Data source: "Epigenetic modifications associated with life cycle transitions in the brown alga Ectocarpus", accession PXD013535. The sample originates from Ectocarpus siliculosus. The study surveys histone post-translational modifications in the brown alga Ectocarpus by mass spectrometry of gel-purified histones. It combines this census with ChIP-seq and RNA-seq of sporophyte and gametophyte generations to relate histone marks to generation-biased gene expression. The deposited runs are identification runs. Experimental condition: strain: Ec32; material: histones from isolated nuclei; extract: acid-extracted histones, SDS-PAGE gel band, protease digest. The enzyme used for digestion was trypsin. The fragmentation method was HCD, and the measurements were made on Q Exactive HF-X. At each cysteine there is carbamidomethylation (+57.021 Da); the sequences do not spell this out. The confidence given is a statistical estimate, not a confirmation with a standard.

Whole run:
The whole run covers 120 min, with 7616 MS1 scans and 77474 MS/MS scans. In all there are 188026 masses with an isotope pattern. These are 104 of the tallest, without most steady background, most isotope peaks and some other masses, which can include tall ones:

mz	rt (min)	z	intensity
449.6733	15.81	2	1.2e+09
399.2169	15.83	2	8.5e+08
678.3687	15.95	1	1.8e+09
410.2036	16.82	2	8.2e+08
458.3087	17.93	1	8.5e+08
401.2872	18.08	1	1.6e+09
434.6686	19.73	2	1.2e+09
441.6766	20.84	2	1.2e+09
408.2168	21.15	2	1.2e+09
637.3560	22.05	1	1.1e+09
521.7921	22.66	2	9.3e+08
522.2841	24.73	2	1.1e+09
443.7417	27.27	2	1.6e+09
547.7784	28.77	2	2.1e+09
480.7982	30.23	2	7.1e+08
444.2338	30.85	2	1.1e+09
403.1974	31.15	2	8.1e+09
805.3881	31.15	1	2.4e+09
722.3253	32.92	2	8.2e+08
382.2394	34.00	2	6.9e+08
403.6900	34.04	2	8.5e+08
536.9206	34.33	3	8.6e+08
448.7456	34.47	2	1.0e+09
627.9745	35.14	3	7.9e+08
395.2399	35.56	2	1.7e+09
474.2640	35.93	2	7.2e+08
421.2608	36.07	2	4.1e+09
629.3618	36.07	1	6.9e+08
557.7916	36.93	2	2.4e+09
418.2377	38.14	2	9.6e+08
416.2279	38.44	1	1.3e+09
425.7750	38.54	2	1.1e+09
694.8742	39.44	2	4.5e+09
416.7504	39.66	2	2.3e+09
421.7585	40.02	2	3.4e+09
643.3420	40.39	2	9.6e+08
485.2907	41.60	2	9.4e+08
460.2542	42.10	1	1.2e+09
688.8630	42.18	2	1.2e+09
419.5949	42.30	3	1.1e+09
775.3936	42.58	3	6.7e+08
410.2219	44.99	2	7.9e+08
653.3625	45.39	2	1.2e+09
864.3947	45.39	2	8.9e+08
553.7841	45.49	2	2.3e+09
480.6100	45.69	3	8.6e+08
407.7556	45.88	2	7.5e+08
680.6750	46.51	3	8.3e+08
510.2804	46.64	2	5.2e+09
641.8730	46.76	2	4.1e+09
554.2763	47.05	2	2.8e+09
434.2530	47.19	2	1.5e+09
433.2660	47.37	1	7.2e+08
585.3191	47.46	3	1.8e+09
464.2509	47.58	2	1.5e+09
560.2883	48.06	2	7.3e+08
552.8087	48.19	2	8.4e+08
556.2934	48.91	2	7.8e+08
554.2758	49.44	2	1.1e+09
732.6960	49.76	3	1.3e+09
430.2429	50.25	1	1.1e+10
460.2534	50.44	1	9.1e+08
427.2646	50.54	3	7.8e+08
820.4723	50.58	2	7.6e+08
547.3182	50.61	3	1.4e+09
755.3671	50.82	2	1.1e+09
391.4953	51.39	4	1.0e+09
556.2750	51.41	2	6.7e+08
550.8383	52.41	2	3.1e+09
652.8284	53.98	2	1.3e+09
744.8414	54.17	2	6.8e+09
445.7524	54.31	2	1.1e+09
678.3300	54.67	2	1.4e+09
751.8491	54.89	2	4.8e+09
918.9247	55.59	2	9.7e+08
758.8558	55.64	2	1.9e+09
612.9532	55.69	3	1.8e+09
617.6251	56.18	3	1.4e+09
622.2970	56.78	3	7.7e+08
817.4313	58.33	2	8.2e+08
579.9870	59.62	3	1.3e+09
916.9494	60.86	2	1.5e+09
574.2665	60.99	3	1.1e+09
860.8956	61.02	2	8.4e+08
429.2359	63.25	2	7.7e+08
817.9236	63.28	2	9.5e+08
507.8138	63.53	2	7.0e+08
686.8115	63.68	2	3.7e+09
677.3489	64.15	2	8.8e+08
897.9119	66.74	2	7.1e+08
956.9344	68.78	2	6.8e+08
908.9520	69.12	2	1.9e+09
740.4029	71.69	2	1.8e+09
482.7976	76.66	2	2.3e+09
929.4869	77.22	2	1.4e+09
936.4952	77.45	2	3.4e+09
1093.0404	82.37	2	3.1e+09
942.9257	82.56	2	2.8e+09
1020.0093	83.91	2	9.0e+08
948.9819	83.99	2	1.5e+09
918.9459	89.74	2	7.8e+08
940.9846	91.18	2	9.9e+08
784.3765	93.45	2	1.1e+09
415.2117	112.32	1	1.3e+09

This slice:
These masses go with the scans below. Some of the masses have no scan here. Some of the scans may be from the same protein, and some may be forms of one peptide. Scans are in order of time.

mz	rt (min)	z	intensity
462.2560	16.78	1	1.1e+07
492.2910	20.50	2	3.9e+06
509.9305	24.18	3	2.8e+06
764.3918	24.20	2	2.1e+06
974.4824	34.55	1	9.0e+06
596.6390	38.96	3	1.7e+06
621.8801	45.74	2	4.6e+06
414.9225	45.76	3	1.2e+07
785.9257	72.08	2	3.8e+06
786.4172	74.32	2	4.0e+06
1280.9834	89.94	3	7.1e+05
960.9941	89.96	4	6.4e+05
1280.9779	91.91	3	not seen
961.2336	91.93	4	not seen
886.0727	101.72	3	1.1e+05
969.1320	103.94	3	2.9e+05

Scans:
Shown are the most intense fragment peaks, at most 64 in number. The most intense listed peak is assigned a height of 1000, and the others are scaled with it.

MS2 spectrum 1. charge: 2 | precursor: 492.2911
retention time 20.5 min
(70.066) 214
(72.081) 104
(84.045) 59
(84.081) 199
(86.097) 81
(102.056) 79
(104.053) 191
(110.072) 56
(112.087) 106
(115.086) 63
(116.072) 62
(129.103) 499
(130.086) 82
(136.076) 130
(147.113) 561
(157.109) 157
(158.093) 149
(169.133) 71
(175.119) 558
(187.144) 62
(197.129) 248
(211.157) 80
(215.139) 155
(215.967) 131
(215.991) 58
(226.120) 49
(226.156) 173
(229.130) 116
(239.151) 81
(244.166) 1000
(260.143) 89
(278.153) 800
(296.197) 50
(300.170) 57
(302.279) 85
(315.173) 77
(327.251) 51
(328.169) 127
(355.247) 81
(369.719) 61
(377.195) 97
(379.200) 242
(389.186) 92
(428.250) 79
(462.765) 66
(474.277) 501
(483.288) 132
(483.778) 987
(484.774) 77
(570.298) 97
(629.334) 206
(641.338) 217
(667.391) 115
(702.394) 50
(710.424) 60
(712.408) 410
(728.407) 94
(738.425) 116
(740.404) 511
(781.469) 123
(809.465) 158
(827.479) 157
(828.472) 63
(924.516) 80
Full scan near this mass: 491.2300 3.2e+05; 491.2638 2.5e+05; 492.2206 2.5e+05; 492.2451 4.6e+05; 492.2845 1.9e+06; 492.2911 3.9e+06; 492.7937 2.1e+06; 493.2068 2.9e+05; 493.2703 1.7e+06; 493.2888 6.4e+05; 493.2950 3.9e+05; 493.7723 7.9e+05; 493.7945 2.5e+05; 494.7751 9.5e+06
Fragment ions: y1 +R 175.12 | y7 629.33 | y7^2 315.17 | y8 +V 728.41 | y9 +V 827.48 | b3 +RVV 355.25 | b7 667.39 | b8 +A 738.43 | b8^2 369.72 | b9 +A 809.47 | y1-H2O 157.11 | y1-NH3 158.09 | y2-NH3 229.13 | y3-NH3 300.17 | b2-NH3 239.15 | a3 327.25 | a9 781.47 | precursor-H2O^2 483.29 | precursor-NH3^2 483.78 | internal VVP 296.20 | imm P 70.07 | imm V 72.08 | imm R-NH3 112.09
Possible sequences:
- RVVPGSAAAR 0.95
Source protein: peptidylprolyl isomerase (Esi_0059_0047, D8LQ53)

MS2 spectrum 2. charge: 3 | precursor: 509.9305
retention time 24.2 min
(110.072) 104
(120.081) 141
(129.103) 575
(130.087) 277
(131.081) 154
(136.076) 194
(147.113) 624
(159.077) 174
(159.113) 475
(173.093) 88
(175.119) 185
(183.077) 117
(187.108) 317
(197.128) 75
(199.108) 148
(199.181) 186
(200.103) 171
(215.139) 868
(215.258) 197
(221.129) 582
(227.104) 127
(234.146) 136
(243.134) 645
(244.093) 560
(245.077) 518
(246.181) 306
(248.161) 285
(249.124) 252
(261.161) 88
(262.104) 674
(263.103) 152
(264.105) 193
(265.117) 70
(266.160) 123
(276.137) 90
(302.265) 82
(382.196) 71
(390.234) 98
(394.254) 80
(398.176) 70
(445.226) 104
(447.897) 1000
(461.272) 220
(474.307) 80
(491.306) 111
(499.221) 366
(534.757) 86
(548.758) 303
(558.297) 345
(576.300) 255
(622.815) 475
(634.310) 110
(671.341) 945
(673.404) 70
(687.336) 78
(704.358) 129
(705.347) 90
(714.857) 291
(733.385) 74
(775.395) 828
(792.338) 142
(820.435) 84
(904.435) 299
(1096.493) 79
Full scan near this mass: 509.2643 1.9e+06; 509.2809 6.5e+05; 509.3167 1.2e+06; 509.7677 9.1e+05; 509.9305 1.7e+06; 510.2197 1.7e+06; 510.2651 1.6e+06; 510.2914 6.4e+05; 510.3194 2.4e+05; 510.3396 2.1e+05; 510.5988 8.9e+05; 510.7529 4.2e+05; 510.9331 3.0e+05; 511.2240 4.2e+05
Fragment ions: y1 +K 147.11 | y2 +V 246.18 | y10^2 558.30 | y11^2 +E 622.82 | y12^2 +P 671.34 | y12^3 447.90 | y13^2 +S 714.86 | b2 +VS 187.11 | y1-H2O 129.10 | y1-NH3 130.09 | a2 159.11
Possible sequences:
- VSPEGNGREEQVVK 0.90
Source protein: peptidylprolyl isomerase (Esi_0059_0047, D8LQ53)

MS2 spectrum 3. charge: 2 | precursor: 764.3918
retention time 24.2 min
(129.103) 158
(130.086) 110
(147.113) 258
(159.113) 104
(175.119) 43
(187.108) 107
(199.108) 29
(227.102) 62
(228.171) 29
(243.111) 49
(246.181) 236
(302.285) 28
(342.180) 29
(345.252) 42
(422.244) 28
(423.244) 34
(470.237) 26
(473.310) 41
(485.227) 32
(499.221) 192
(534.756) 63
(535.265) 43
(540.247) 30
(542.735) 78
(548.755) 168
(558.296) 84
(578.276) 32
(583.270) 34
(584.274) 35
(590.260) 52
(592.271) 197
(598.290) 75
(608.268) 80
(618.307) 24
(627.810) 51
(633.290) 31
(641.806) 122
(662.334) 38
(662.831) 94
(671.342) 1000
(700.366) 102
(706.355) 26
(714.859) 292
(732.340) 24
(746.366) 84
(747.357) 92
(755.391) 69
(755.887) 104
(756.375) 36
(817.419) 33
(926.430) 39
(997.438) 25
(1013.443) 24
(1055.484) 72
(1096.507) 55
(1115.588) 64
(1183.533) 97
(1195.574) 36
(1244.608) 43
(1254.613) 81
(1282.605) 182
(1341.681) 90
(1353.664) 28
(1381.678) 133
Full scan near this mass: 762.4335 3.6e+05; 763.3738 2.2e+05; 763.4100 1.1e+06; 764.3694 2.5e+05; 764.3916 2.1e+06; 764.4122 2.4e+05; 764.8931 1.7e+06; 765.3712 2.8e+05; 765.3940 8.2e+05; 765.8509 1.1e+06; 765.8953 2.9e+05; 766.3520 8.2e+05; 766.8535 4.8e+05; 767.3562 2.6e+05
The same neutral mass as scan 2, at another charge and at about the same time. Recurring here: scan 2's b2, y1, y2, y10^2, y12^2 and y13^2.
Fragment ions: y1 +K 147.11 | y2 +V 246.18 | y3 +V 345.25 | y4 +Q 473.31 | y10 1115.59 | y10^2 558.30 | y12 +PE 1341.68 | y12^2 671.34 | y13^2 +S 714.86 | b2 +VS 187.11 | b6 584.27 | b9 +GRE 926.43 | b10 +E 1055.48 | b11 +Q 1183.53 | b11^2 592.27 | b12 +V 1282.61 | b12^2 641.81 | b13 +V 1381.68 | y1-H2O 129.10 | y1-NH3 130.09 | y2-H2O 228.17 | y12-H2O^2 662.33 | y12-NH3^2 662.83 | b11-H2O^2 583.27 | b12-NH3^2 633.29 | a2 159.11 | a12 1254.61 | precursor-H2O^2 755.39 | precursor-NH3^2 755.89 | internal PE-CO 199.11 | internal PE 227.10
Possible sequences:
- VSPEGNGREEQVVK 0.99
Source protein: peptidylprolyl isomerase (Esi_0059_0047, D8LQ53)

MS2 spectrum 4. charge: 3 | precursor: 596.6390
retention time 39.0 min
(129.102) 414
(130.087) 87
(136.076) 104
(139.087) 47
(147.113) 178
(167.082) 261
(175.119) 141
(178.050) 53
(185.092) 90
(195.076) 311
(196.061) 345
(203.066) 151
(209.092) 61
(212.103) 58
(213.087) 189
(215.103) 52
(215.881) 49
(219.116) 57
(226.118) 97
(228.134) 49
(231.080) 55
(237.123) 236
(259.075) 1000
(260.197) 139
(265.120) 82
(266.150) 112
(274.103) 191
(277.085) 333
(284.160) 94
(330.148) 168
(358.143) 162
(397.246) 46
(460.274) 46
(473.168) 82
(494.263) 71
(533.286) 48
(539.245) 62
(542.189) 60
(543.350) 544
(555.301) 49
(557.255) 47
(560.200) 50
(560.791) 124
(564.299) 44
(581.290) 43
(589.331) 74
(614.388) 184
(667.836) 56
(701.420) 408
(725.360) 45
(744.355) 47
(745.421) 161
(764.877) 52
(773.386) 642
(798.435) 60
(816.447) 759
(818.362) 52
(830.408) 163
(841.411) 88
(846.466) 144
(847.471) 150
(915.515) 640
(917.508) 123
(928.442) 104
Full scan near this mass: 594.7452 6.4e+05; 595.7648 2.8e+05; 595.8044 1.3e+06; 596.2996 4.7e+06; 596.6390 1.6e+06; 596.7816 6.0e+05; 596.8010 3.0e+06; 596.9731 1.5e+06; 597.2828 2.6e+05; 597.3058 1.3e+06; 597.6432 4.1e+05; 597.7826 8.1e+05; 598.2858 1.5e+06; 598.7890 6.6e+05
Fragment ions: y1 +R 175.12 | y9^2 560.79 | y11^2 +VD 667.84 | y13^2 +PN 773.39 | y14^2 +N 830.41 | y13-NH3^2 764.88 | b2-NH3 226.12
Possible sequences:
- KNPNVDTSFLPDRER 0.90
Source protein: FAM50A/XAP5 C-terminal domain-containing protein (Esi_0004_0097, D8LMC0)

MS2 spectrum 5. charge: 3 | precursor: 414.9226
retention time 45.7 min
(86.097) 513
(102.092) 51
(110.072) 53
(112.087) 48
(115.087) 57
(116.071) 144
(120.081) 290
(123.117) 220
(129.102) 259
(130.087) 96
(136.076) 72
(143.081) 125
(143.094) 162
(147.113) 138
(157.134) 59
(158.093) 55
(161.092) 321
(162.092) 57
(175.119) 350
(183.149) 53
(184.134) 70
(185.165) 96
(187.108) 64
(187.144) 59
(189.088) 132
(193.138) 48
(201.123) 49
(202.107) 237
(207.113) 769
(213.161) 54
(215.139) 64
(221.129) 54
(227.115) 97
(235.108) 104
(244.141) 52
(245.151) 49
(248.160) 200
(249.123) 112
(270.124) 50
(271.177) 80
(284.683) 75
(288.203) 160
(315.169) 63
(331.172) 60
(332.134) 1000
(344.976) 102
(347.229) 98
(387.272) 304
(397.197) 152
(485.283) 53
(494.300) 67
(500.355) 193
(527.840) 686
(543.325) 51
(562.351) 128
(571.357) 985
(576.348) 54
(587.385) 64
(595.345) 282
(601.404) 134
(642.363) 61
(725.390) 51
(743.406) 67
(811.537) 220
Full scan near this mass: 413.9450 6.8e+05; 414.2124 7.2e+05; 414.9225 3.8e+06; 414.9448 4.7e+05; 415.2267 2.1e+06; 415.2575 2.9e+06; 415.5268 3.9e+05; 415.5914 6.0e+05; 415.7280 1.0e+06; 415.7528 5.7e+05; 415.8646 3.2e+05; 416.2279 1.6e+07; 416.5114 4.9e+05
Fragment ions: y1 +R 175.12 | y2 +L 288.20 | y3 +V 387.27 | y4 +L 500.36 | y5 +T 601.40 | y7 +PL 811.54 | y9^2 +SR 527.84 | y10^2 +S 571.36 | b2 +TS 189.09 | b6 642.36 | b7 +T 743.41 | y1-NH3 158.09 | y2-NH3 271.18 | y10-H2O^2 562.35 | b7-H2O 725.39 | a2 161.09 | internal LV-CO 185.17 | internal LT-CO 187.14 | internal LV 213.16 | internal LT 215.14 | internal SR 244.14 | internal SSR 331.17 | imm L/I 86.10 | imm R-NH3 112.09
Possible sequences:
- TSSRPLTLVLR 0.99
Source protein: peptidylprolyl isomerase (Esi_0059_0047, D8LQ53)

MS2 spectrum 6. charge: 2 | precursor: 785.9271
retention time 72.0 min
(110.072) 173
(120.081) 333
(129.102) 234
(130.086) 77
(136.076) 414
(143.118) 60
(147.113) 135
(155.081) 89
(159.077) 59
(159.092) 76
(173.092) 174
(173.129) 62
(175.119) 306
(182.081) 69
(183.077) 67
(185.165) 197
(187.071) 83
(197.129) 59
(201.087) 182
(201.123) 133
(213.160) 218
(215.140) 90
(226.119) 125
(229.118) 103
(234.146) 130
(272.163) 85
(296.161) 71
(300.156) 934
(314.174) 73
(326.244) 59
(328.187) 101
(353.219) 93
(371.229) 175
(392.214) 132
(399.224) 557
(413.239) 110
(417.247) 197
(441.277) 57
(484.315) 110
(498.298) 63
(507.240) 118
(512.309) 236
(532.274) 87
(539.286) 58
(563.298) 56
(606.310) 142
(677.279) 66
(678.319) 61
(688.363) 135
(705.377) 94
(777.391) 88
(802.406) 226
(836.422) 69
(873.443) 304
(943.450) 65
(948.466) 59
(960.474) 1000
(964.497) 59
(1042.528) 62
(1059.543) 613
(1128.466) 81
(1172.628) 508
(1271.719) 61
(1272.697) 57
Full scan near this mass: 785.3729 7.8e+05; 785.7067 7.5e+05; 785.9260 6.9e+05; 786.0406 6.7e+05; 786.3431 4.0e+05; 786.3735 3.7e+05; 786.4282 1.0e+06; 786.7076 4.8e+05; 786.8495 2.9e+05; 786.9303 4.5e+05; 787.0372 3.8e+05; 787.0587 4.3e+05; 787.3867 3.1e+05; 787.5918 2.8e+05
Fragment ions: y1 +R 175.12 | y3 +LE 417.25 | y4 +D 532.27 | y6 +GV 688.36 | y7 +N 802.41 | y8 +A 873.44 | y9 +S 960.47 | y10 +V 1059.54 | y11 +L 1172.63 | b2 +AD 187.07 | b3 +L 300.16 | b4 +V 399.22 | b5 +L 512.31 | y9-NH3 943.45 | a2 159.08 | a3 272.16 | a4 371.23 | a5 484.32 | internal LV-CO 185.17 | internal DL-CO 201.12 | internal LV 213.16 | internal DL 229.12 | internal LVL 326.24 | internal DLV 328.19
Possible sequences:
- ADLVLVSANGVDLER 0.99
Source protein: peptidylprolyl isomerase (Esi_0059_0047, D8LQ53)
Likely interfering peptide: EALM[+15.9949]TTVHAM[+15.9949]TATQMVVDGTSK [z=3] - y1 147.11 | b2 201.09 | y2 234.15 | y4 392.21 | y5 507.24 | y6 606.31 | y7 705.38 | y8 836.42

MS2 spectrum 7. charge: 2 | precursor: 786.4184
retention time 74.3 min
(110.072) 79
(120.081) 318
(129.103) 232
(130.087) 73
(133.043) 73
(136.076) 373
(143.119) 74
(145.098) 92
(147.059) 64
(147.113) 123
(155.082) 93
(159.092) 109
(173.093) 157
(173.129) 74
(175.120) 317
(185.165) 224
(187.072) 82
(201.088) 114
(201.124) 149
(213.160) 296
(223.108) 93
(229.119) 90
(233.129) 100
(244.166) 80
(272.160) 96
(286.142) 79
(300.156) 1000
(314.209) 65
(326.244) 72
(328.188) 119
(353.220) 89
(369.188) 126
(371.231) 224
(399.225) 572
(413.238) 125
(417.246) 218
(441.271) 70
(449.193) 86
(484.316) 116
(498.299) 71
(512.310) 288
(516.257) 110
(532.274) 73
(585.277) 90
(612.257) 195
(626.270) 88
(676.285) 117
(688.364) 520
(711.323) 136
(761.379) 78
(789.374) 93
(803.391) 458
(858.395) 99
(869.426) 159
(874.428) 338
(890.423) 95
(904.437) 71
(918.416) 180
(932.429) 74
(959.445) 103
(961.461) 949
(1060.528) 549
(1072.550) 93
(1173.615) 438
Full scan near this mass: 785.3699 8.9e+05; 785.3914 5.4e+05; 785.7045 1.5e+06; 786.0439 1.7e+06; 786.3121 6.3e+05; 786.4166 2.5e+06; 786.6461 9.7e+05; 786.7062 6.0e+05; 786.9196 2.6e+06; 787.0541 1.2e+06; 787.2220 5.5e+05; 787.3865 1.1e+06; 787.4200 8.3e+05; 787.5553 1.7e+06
Against scan 6, the neutral mass is about 0.98 Da heavier. Shared peaks include scan 6's b2, b3, b4, b5, y1, y3, y4 and y6. Shifted by that mass: that scan's y7 to 803.39, y8 to 874.43, y9 to 961.46, y10 to 1060.53, y11 to 1173.62.
Fragment ions: y1 +R 175.12 | y3 +LE 417.25 | y4 +D 532.27 | y6 +GV 688.36 | y7 +N[+0.9840] 803.39 | y8 +A 874.43 | y9 +S 961.46 | y10 +V 1060.53 | y11 +L 1173.62 | b2 +AD 187.07 | b3 +L 300.16 | b4 +V 399.23 | b5 +L 512.31 | a3 272.16 | a4 371.23 | a5 484.32 | internal LV-CO 185.17 | internal DL-CO 201.12 | internal LV 213.16 | internal DL 229.12 | internal LVL 326.24 | internal DLV 328.19 | internal DLVL 441.27
Possible sequences:
- ADLVLVSAN[+0.9840]GVDLER 0.99
Source protein: peptidylprolyl isomerase (Esi_0059_0047, D8LQ53)

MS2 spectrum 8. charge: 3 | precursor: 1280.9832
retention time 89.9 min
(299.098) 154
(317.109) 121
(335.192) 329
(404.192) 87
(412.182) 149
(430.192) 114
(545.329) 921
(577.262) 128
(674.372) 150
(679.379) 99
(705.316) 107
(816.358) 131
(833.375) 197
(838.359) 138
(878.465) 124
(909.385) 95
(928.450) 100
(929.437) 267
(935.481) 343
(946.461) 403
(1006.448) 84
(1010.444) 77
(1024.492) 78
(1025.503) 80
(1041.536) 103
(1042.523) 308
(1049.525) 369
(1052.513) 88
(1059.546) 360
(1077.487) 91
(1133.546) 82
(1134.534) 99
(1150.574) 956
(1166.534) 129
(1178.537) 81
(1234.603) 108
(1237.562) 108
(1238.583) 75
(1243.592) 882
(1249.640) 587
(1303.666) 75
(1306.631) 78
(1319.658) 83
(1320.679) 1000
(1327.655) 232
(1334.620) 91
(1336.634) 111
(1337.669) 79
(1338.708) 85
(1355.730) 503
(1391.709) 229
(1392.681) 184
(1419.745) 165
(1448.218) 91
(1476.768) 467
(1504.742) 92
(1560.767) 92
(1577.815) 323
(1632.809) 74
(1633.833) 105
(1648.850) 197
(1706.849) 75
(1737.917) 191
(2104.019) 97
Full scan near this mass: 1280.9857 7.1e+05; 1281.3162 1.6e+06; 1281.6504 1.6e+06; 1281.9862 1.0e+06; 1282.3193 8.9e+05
Fragment ions: y3 +STK 335.19 | y5 +PI 545.33 | y6 +E 674.37 | y8 +GF 878.47 | y9 +G 935.48 | y10 +N 1049.53 | y11 +T 1150.57 | y12 +V 1249.64 | y13 +A 1320.68 | y14 +V 1419.75 | y15 +G 1476.77 | y16 +T 1577.82 | y17 +A 1648.85 | y21 2104.02 | y21^2 1052.51 | y27^2 1327.66 | y28^2 +K 1391.71 | b3 +DNS 317.11 | b4 +L 430.19 | b5 +F 577.26 | b6 +Q 705.32 | b7 +Q 833.38 | b8 +L 946.46 | b9 +L 1059.55 | b12 +KPA 1355.73 | b16 1737.92 | y11-NH3 1133.55 | y25-H2O^2 1234.60 | b3-H2O 299.10 | b4-H2O 412.18 | b7-NH3 816.36 | b8-H2O 928.45 | b8-NH3 929.44 | b9-H2O 1041.54 | b9-NH3 1042.52 | b12-NH3 1338.71 | b26-NH3^2 1337.67 | internal FQQ 404.19
Possible sequences:
- DNSLFQQLLKPAPPTSPDNEATGVAVTNGGFEPISTK 0.99
Source protein: peptidylprolyl isomerase (Esi_0059_0047, D8LQ53)

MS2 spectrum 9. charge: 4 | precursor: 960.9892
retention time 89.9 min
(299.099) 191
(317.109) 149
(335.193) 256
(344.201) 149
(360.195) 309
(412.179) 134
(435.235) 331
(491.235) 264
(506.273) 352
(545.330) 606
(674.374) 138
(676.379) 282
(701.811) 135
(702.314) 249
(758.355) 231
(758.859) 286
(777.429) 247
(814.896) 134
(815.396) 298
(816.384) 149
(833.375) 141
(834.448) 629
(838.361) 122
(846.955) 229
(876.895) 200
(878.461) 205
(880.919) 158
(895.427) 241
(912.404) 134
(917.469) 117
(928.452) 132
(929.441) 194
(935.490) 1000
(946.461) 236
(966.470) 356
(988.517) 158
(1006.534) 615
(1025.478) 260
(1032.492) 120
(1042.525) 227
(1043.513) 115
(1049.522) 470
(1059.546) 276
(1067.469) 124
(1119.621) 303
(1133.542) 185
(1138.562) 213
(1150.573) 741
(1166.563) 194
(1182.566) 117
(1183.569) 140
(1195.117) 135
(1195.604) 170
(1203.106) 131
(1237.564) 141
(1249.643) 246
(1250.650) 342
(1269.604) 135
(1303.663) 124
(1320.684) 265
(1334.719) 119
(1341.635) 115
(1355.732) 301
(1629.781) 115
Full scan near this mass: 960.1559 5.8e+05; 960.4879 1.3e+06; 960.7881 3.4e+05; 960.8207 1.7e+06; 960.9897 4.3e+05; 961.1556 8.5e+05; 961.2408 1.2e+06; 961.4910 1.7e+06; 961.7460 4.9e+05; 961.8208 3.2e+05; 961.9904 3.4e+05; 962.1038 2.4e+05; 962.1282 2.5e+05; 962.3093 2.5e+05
Same neutral mass as scan 8, at another charge and at about the same time. Recurring here: that scan's y5, y6, y8, y9, y10, y11, y12 and y13.
Fragment ions: y3 +STK 335.19 | y5 +PI 545.33 | y6 +E 674.37 | y8 +GF 878.46 | y9 +G 935.49 | y10 +N 1049.52 | y11 +T 1150.57 | y12 +V 1249.64 | y13 +A 1320.68 | b3 +DNS 317.11 | b7 833.38 | b8 +L 946.46 | b9 +L 1059.55 | b12 +KPA 1355.73 | y9-H2O 917.47 | y10-NH3 1032.49 | y11-NH3 1133.54 | y13-NH3 1303.66 | y21-H2O^2 1043.51 | b3-H2O 299.10 | b4-H2O 412.18 | b8-H2O 928.45 | b8-NH3 929.44 | b9-NH3 1042.53
Possible sequences:
- DNSLFQQLLKPAPPTSPDNEATGVAVTNGGFEPISTK 0.90
Source protein: peptidylprolyl isomerase (Esi_0059_0047, D8LQ53)
Likely interfering peptide: VM[+15.9949]LMPEDKPETDLIMIATGTGIAPYR [z=3] - b3 360.20 | y3 435.24 | b4 491.24 | y4 506.27 | y6 676.38 | y7 777.43 | y8 834.45 | y10 1006.53 | y11 1119.62 | y12 1250.65

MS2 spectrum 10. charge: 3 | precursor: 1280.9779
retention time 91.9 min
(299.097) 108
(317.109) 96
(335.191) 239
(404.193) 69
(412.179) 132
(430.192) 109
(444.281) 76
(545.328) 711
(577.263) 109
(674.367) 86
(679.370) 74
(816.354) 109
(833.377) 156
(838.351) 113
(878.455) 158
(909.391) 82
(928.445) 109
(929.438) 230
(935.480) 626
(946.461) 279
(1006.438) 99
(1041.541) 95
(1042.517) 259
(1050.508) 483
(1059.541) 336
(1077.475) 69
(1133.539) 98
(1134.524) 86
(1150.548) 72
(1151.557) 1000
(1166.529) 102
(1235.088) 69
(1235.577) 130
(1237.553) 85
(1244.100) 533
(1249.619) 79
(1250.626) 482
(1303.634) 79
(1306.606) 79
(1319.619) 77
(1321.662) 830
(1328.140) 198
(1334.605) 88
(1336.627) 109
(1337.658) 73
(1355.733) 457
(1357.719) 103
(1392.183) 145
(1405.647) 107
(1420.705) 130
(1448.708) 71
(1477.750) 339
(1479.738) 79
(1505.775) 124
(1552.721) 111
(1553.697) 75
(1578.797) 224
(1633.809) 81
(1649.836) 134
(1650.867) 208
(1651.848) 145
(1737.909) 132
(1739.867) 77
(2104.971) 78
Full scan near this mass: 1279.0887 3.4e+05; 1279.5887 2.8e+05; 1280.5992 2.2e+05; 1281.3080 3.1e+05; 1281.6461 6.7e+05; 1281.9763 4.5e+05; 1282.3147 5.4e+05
Same neutral mass as scan 9, in a different charge state, but 2 min later. Shared peaks include scan 9's b8, b9, b12, y3, y5, y6, y8 and y9.
Fragment ions: y3 +STK 335.19 | y5 +PI 545.33 | y6 +E 674.37 | y8 +GF 878.46 | y9 +G 935.48 | b3 +DNS 317.11 | b4 +L 430.19 | b5 +F 577.26 | b7 +QQ 833.38 | b8 +L 946.46 | b9 +L 1059.54 | b12 +KPA 1355.73 | b15 +PPT 1650.87 | b16 +S 1737.91 | y11-NH3 1133.54 | y13-NH3 1303.63 | y25-NH3^2 1235.09 | b3-H2O 299.10 | b4-H2O 412.18 | b7-NH3 816.35 | b8-H2O 928.45 | b8-NH3 929.44 | b9-H2O 1041.54 | b9-NH3 1042.52 | b26-NH3^2 1337.66 | internal FQQ 404.19
Possible sequences:
- DNSLFQQLLKPAPPTSPDNEATGVAVTNGGFEPISTK 0.90
Source protein: peptidylprolyl isomerase (Esi_0059_0047, D8LQ53)

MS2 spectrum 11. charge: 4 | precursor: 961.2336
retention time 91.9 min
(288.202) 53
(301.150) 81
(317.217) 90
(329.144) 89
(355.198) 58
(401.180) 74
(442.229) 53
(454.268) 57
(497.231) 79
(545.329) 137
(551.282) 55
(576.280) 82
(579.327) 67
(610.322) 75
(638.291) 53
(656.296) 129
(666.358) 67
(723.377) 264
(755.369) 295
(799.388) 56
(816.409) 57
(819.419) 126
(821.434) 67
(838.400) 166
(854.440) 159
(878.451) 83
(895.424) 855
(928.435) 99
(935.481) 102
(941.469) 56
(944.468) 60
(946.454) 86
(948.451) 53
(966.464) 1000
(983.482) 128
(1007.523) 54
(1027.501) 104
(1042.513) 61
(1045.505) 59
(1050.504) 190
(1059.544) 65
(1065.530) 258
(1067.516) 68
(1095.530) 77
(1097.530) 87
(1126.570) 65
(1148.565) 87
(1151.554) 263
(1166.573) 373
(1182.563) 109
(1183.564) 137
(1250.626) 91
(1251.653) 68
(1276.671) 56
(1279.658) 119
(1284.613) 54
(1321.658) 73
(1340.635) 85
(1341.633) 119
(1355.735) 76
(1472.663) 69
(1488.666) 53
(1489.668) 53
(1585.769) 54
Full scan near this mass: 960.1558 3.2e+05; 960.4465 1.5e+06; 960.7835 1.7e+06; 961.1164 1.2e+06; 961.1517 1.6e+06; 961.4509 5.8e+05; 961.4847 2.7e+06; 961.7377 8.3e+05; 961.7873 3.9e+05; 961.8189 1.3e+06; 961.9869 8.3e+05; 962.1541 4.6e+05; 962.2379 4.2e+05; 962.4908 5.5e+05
Against scan 8, this peptide measures about 0.98 Da heavier. Shared peaks include scan 8's b8, b9, b12, y5, y8 and y9. Moved by the same mass: scan 8's y10 to 1050.50, y11 to 1151.55, y12 to 1250.63, y13 to 1321.66.
Fragment ions: y5 545.33 | y7 +FE 821.43 | y8 +G 878.45 | y9 +G 935.48 | y10 +N[+0.9840] 1050.50 | y11 +T 1151.55 | y11^2 576.28 | y12 +V 1250.63 | y13 +A 1321.66 | b8 946.45 | b9 +L 1059.54 | b12 +KPA 1355.74 | y17-H2O^2 816.41 | b8-H2O 928.44 | b9-NH3 1042.51
Possible sequences:
- DNSLFQQLLKPAPPTSPDNEATGVAVTN[+0.9840]GGFEPISTK 0.90
Source protein: peptidylprolyl isomerase (Esi_0059_0047, D8LQ53)

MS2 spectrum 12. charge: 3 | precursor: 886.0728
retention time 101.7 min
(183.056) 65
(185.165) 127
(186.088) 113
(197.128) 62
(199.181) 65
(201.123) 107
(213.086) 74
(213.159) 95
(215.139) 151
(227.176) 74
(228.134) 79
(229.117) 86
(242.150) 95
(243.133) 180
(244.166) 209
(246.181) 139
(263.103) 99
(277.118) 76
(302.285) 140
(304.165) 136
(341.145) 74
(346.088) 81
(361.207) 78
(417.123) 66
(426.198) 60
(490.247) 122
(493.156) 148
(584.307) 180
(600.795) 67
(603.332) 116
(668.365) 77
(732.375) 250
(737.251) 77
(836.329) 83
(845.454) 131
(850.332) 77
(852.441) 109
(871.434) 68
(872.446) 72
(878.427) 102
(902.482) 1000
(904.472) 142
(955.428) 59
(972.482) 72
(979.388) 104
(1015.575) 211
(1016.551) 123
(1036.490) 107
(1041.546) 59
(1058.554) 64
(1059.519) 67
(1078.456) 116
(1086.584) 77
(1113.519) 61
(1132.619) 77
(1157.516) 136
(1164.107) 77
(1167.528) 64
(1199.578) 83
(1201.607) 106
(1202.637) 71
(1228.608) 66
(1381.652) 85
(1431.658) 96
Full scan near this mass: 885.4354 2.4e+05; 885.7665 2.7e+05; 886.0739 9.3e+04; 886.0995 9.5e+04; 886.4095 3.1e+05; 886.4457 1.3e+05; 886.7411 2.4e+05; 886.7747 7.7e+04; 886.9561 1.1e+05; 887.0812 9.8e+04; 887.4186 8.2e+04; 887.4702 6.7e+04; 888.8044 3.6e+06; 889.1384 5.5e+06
Fragment ions: y2 +VK 246.18 | y3 +D 361.21 | y4 +E 490.25 | y5 +L 603.33 | y6 +E 732.38 | y7 +I 845.45 | y8 +G 902.48 | y9 +I 1015.58 | y10 +A 1086.58 | y13 +DDD 1431.66 | b2 +LE 243.13 | b7 850.33 | b8 +E 979.39 | b9 +V 1078.46 | a2 215.14 | internal AIG 242.15 | internal DDD 346.09 | internal DDDA 417.12 | internal FDDD 493.16
Possible sequences:
- LESDEFEEVFDDDAIGIELEDVK 0.99
Source protein: peptidylprolyl isomerase (Esi_0059_0047, D8LQ53)

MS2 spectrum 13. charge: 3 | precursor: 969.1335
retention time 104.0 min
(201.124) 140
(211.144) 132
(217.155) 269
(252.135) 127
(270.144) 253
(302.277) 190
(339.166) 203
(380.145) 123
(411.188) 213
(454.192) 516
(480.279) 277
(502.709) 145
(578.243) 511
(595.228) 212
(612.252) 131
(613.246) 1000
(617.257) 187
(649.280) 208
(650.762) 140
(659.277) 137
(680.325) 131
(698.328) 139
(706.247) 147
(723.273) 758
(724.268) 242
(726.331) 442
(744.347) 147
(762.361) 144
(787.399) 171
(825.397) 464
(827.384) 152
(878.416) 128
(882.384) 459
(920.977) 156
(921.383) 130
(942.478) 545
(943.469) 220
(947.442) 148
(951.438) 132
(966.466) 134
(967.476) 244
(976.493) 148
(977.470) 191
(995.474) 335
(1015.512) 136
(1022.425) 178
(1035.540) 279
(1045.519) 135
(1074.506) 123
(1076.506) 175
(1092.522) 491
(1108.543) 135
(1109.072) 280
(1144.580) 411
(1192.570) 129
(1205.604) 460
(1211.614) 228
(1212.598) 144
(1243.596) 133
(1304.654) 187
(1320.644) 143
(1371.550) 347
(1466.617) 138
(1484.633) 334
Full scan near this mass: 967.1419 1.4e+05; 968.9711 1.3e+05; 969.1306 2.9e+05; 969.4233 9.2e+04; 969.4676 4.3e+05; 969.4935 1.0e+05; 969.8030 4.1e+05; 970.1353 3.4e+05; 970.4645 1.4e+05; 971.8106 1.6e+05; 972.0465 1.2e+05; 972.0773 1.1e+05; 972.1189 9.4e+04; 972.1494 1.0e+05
Fragment ions: y2 +VV 217.16 | y9 942.48 | y12 +PAT 1211.61 | b6 723.27 | b8 +PT 921.38 | b9 +T 1022.43 | b12 +YDA 1371.55 | b13 +L 1484.63 | b6-CH4SO 659.28 | b6-NH3 706.25 | b13-H2O 1466.62 | internal PAT-H2O 252.14 | internal PAT 270.14 | internal TYD 380.15 | internal PPTD 411.19 | internal PLPAT 480.28 | internal PTTYD 578.24 | internal PPTDSD 613.25 | internal PTTYDA 649.28
Possible sequences:
- FQDM[+15.9949]GQPTTYDALPLPATPPTDSDLVV 0.90
Source protein: Uncharacterized protein (Esi_0000_0038, D8LAU9)

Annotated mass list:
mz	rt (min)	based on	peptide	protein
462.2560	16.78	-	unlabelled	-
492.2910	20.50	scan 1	RVVPGSAAAR	peptidylprolyl isomerase (D8LQ53)
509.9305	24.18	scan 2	VSPEGNGREEQVVK	peptidylprolyl isomerase (D8LQ53)
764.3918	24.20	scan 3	VSPEGNGREEQVVK	peptidylprolyl isomerase (D8LQ53)
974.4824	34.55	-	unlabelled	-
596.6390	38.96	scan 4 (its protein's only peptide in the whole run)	KNPNVDTSFLPDRER	FAM50A/XAP5 C-terminal domain-containing protein (D8LMC0) (rests on one peptide)
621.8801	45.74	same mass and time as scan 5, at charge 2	TSSRPLTLVLR	peptidylprolyl isomerase (D8LQ53)
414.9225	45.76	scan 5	TSSRPLTLVLR	peptidylprolyl isomerase (D8LQ53)
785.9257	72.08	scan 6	ADLVLVSANGVDLER	peptidylprolyl isomerase (D8LQ53)
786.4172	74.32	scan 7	ADLVLVSAN[+0.9840]GVDLER	peptidylprolyl isomerase (D8LQ53)
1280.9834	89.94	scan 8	DNSLFQQLLKPAPPTSPDNEATGVAVTNGGFEPISTK	peptidylprolyl isomerase (D8LQ53)
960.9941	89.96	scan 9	DNSLFQQLLKPAPPTSPDNEATGVAVTNGGFEPISTK	peptidylprolyl isomerase (D8LQ53)
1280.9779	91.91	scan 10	DNSLFQQLLKPAPPTSPDNEATGVAVTNGGFEPISTK	peptidylprolyl isomerase (D8LQ53)
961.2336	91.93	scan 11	DNSLFQQLLKPAPPTSPDNEATGVAVTN[+0.9840]GGFEPISTK	peptidylprolyl isomerase (D8LQ53)
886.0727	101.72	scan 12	LESDEFEEVFDDDAIGIELEDVK	peptidylprolyl isomerase (D8LQ53)
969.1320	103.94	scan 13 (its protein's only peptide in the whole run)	FQDM[+15.9949]GQPTTYDALPLPATPPTDSDLVV	Uncharacterized protein (D8LAU9) (rests on one peptide)

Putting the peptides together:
- Scans 1, 2, 3, 5, 6, 7, 8, 9, 10, 11 and 12: 6 peptides of peptidylprolyl isomerase (Esi_0059_0047, D8LQ53). These scans cover residues 89-111, 122-131, 137-151 and 163-224 of its 354 residues.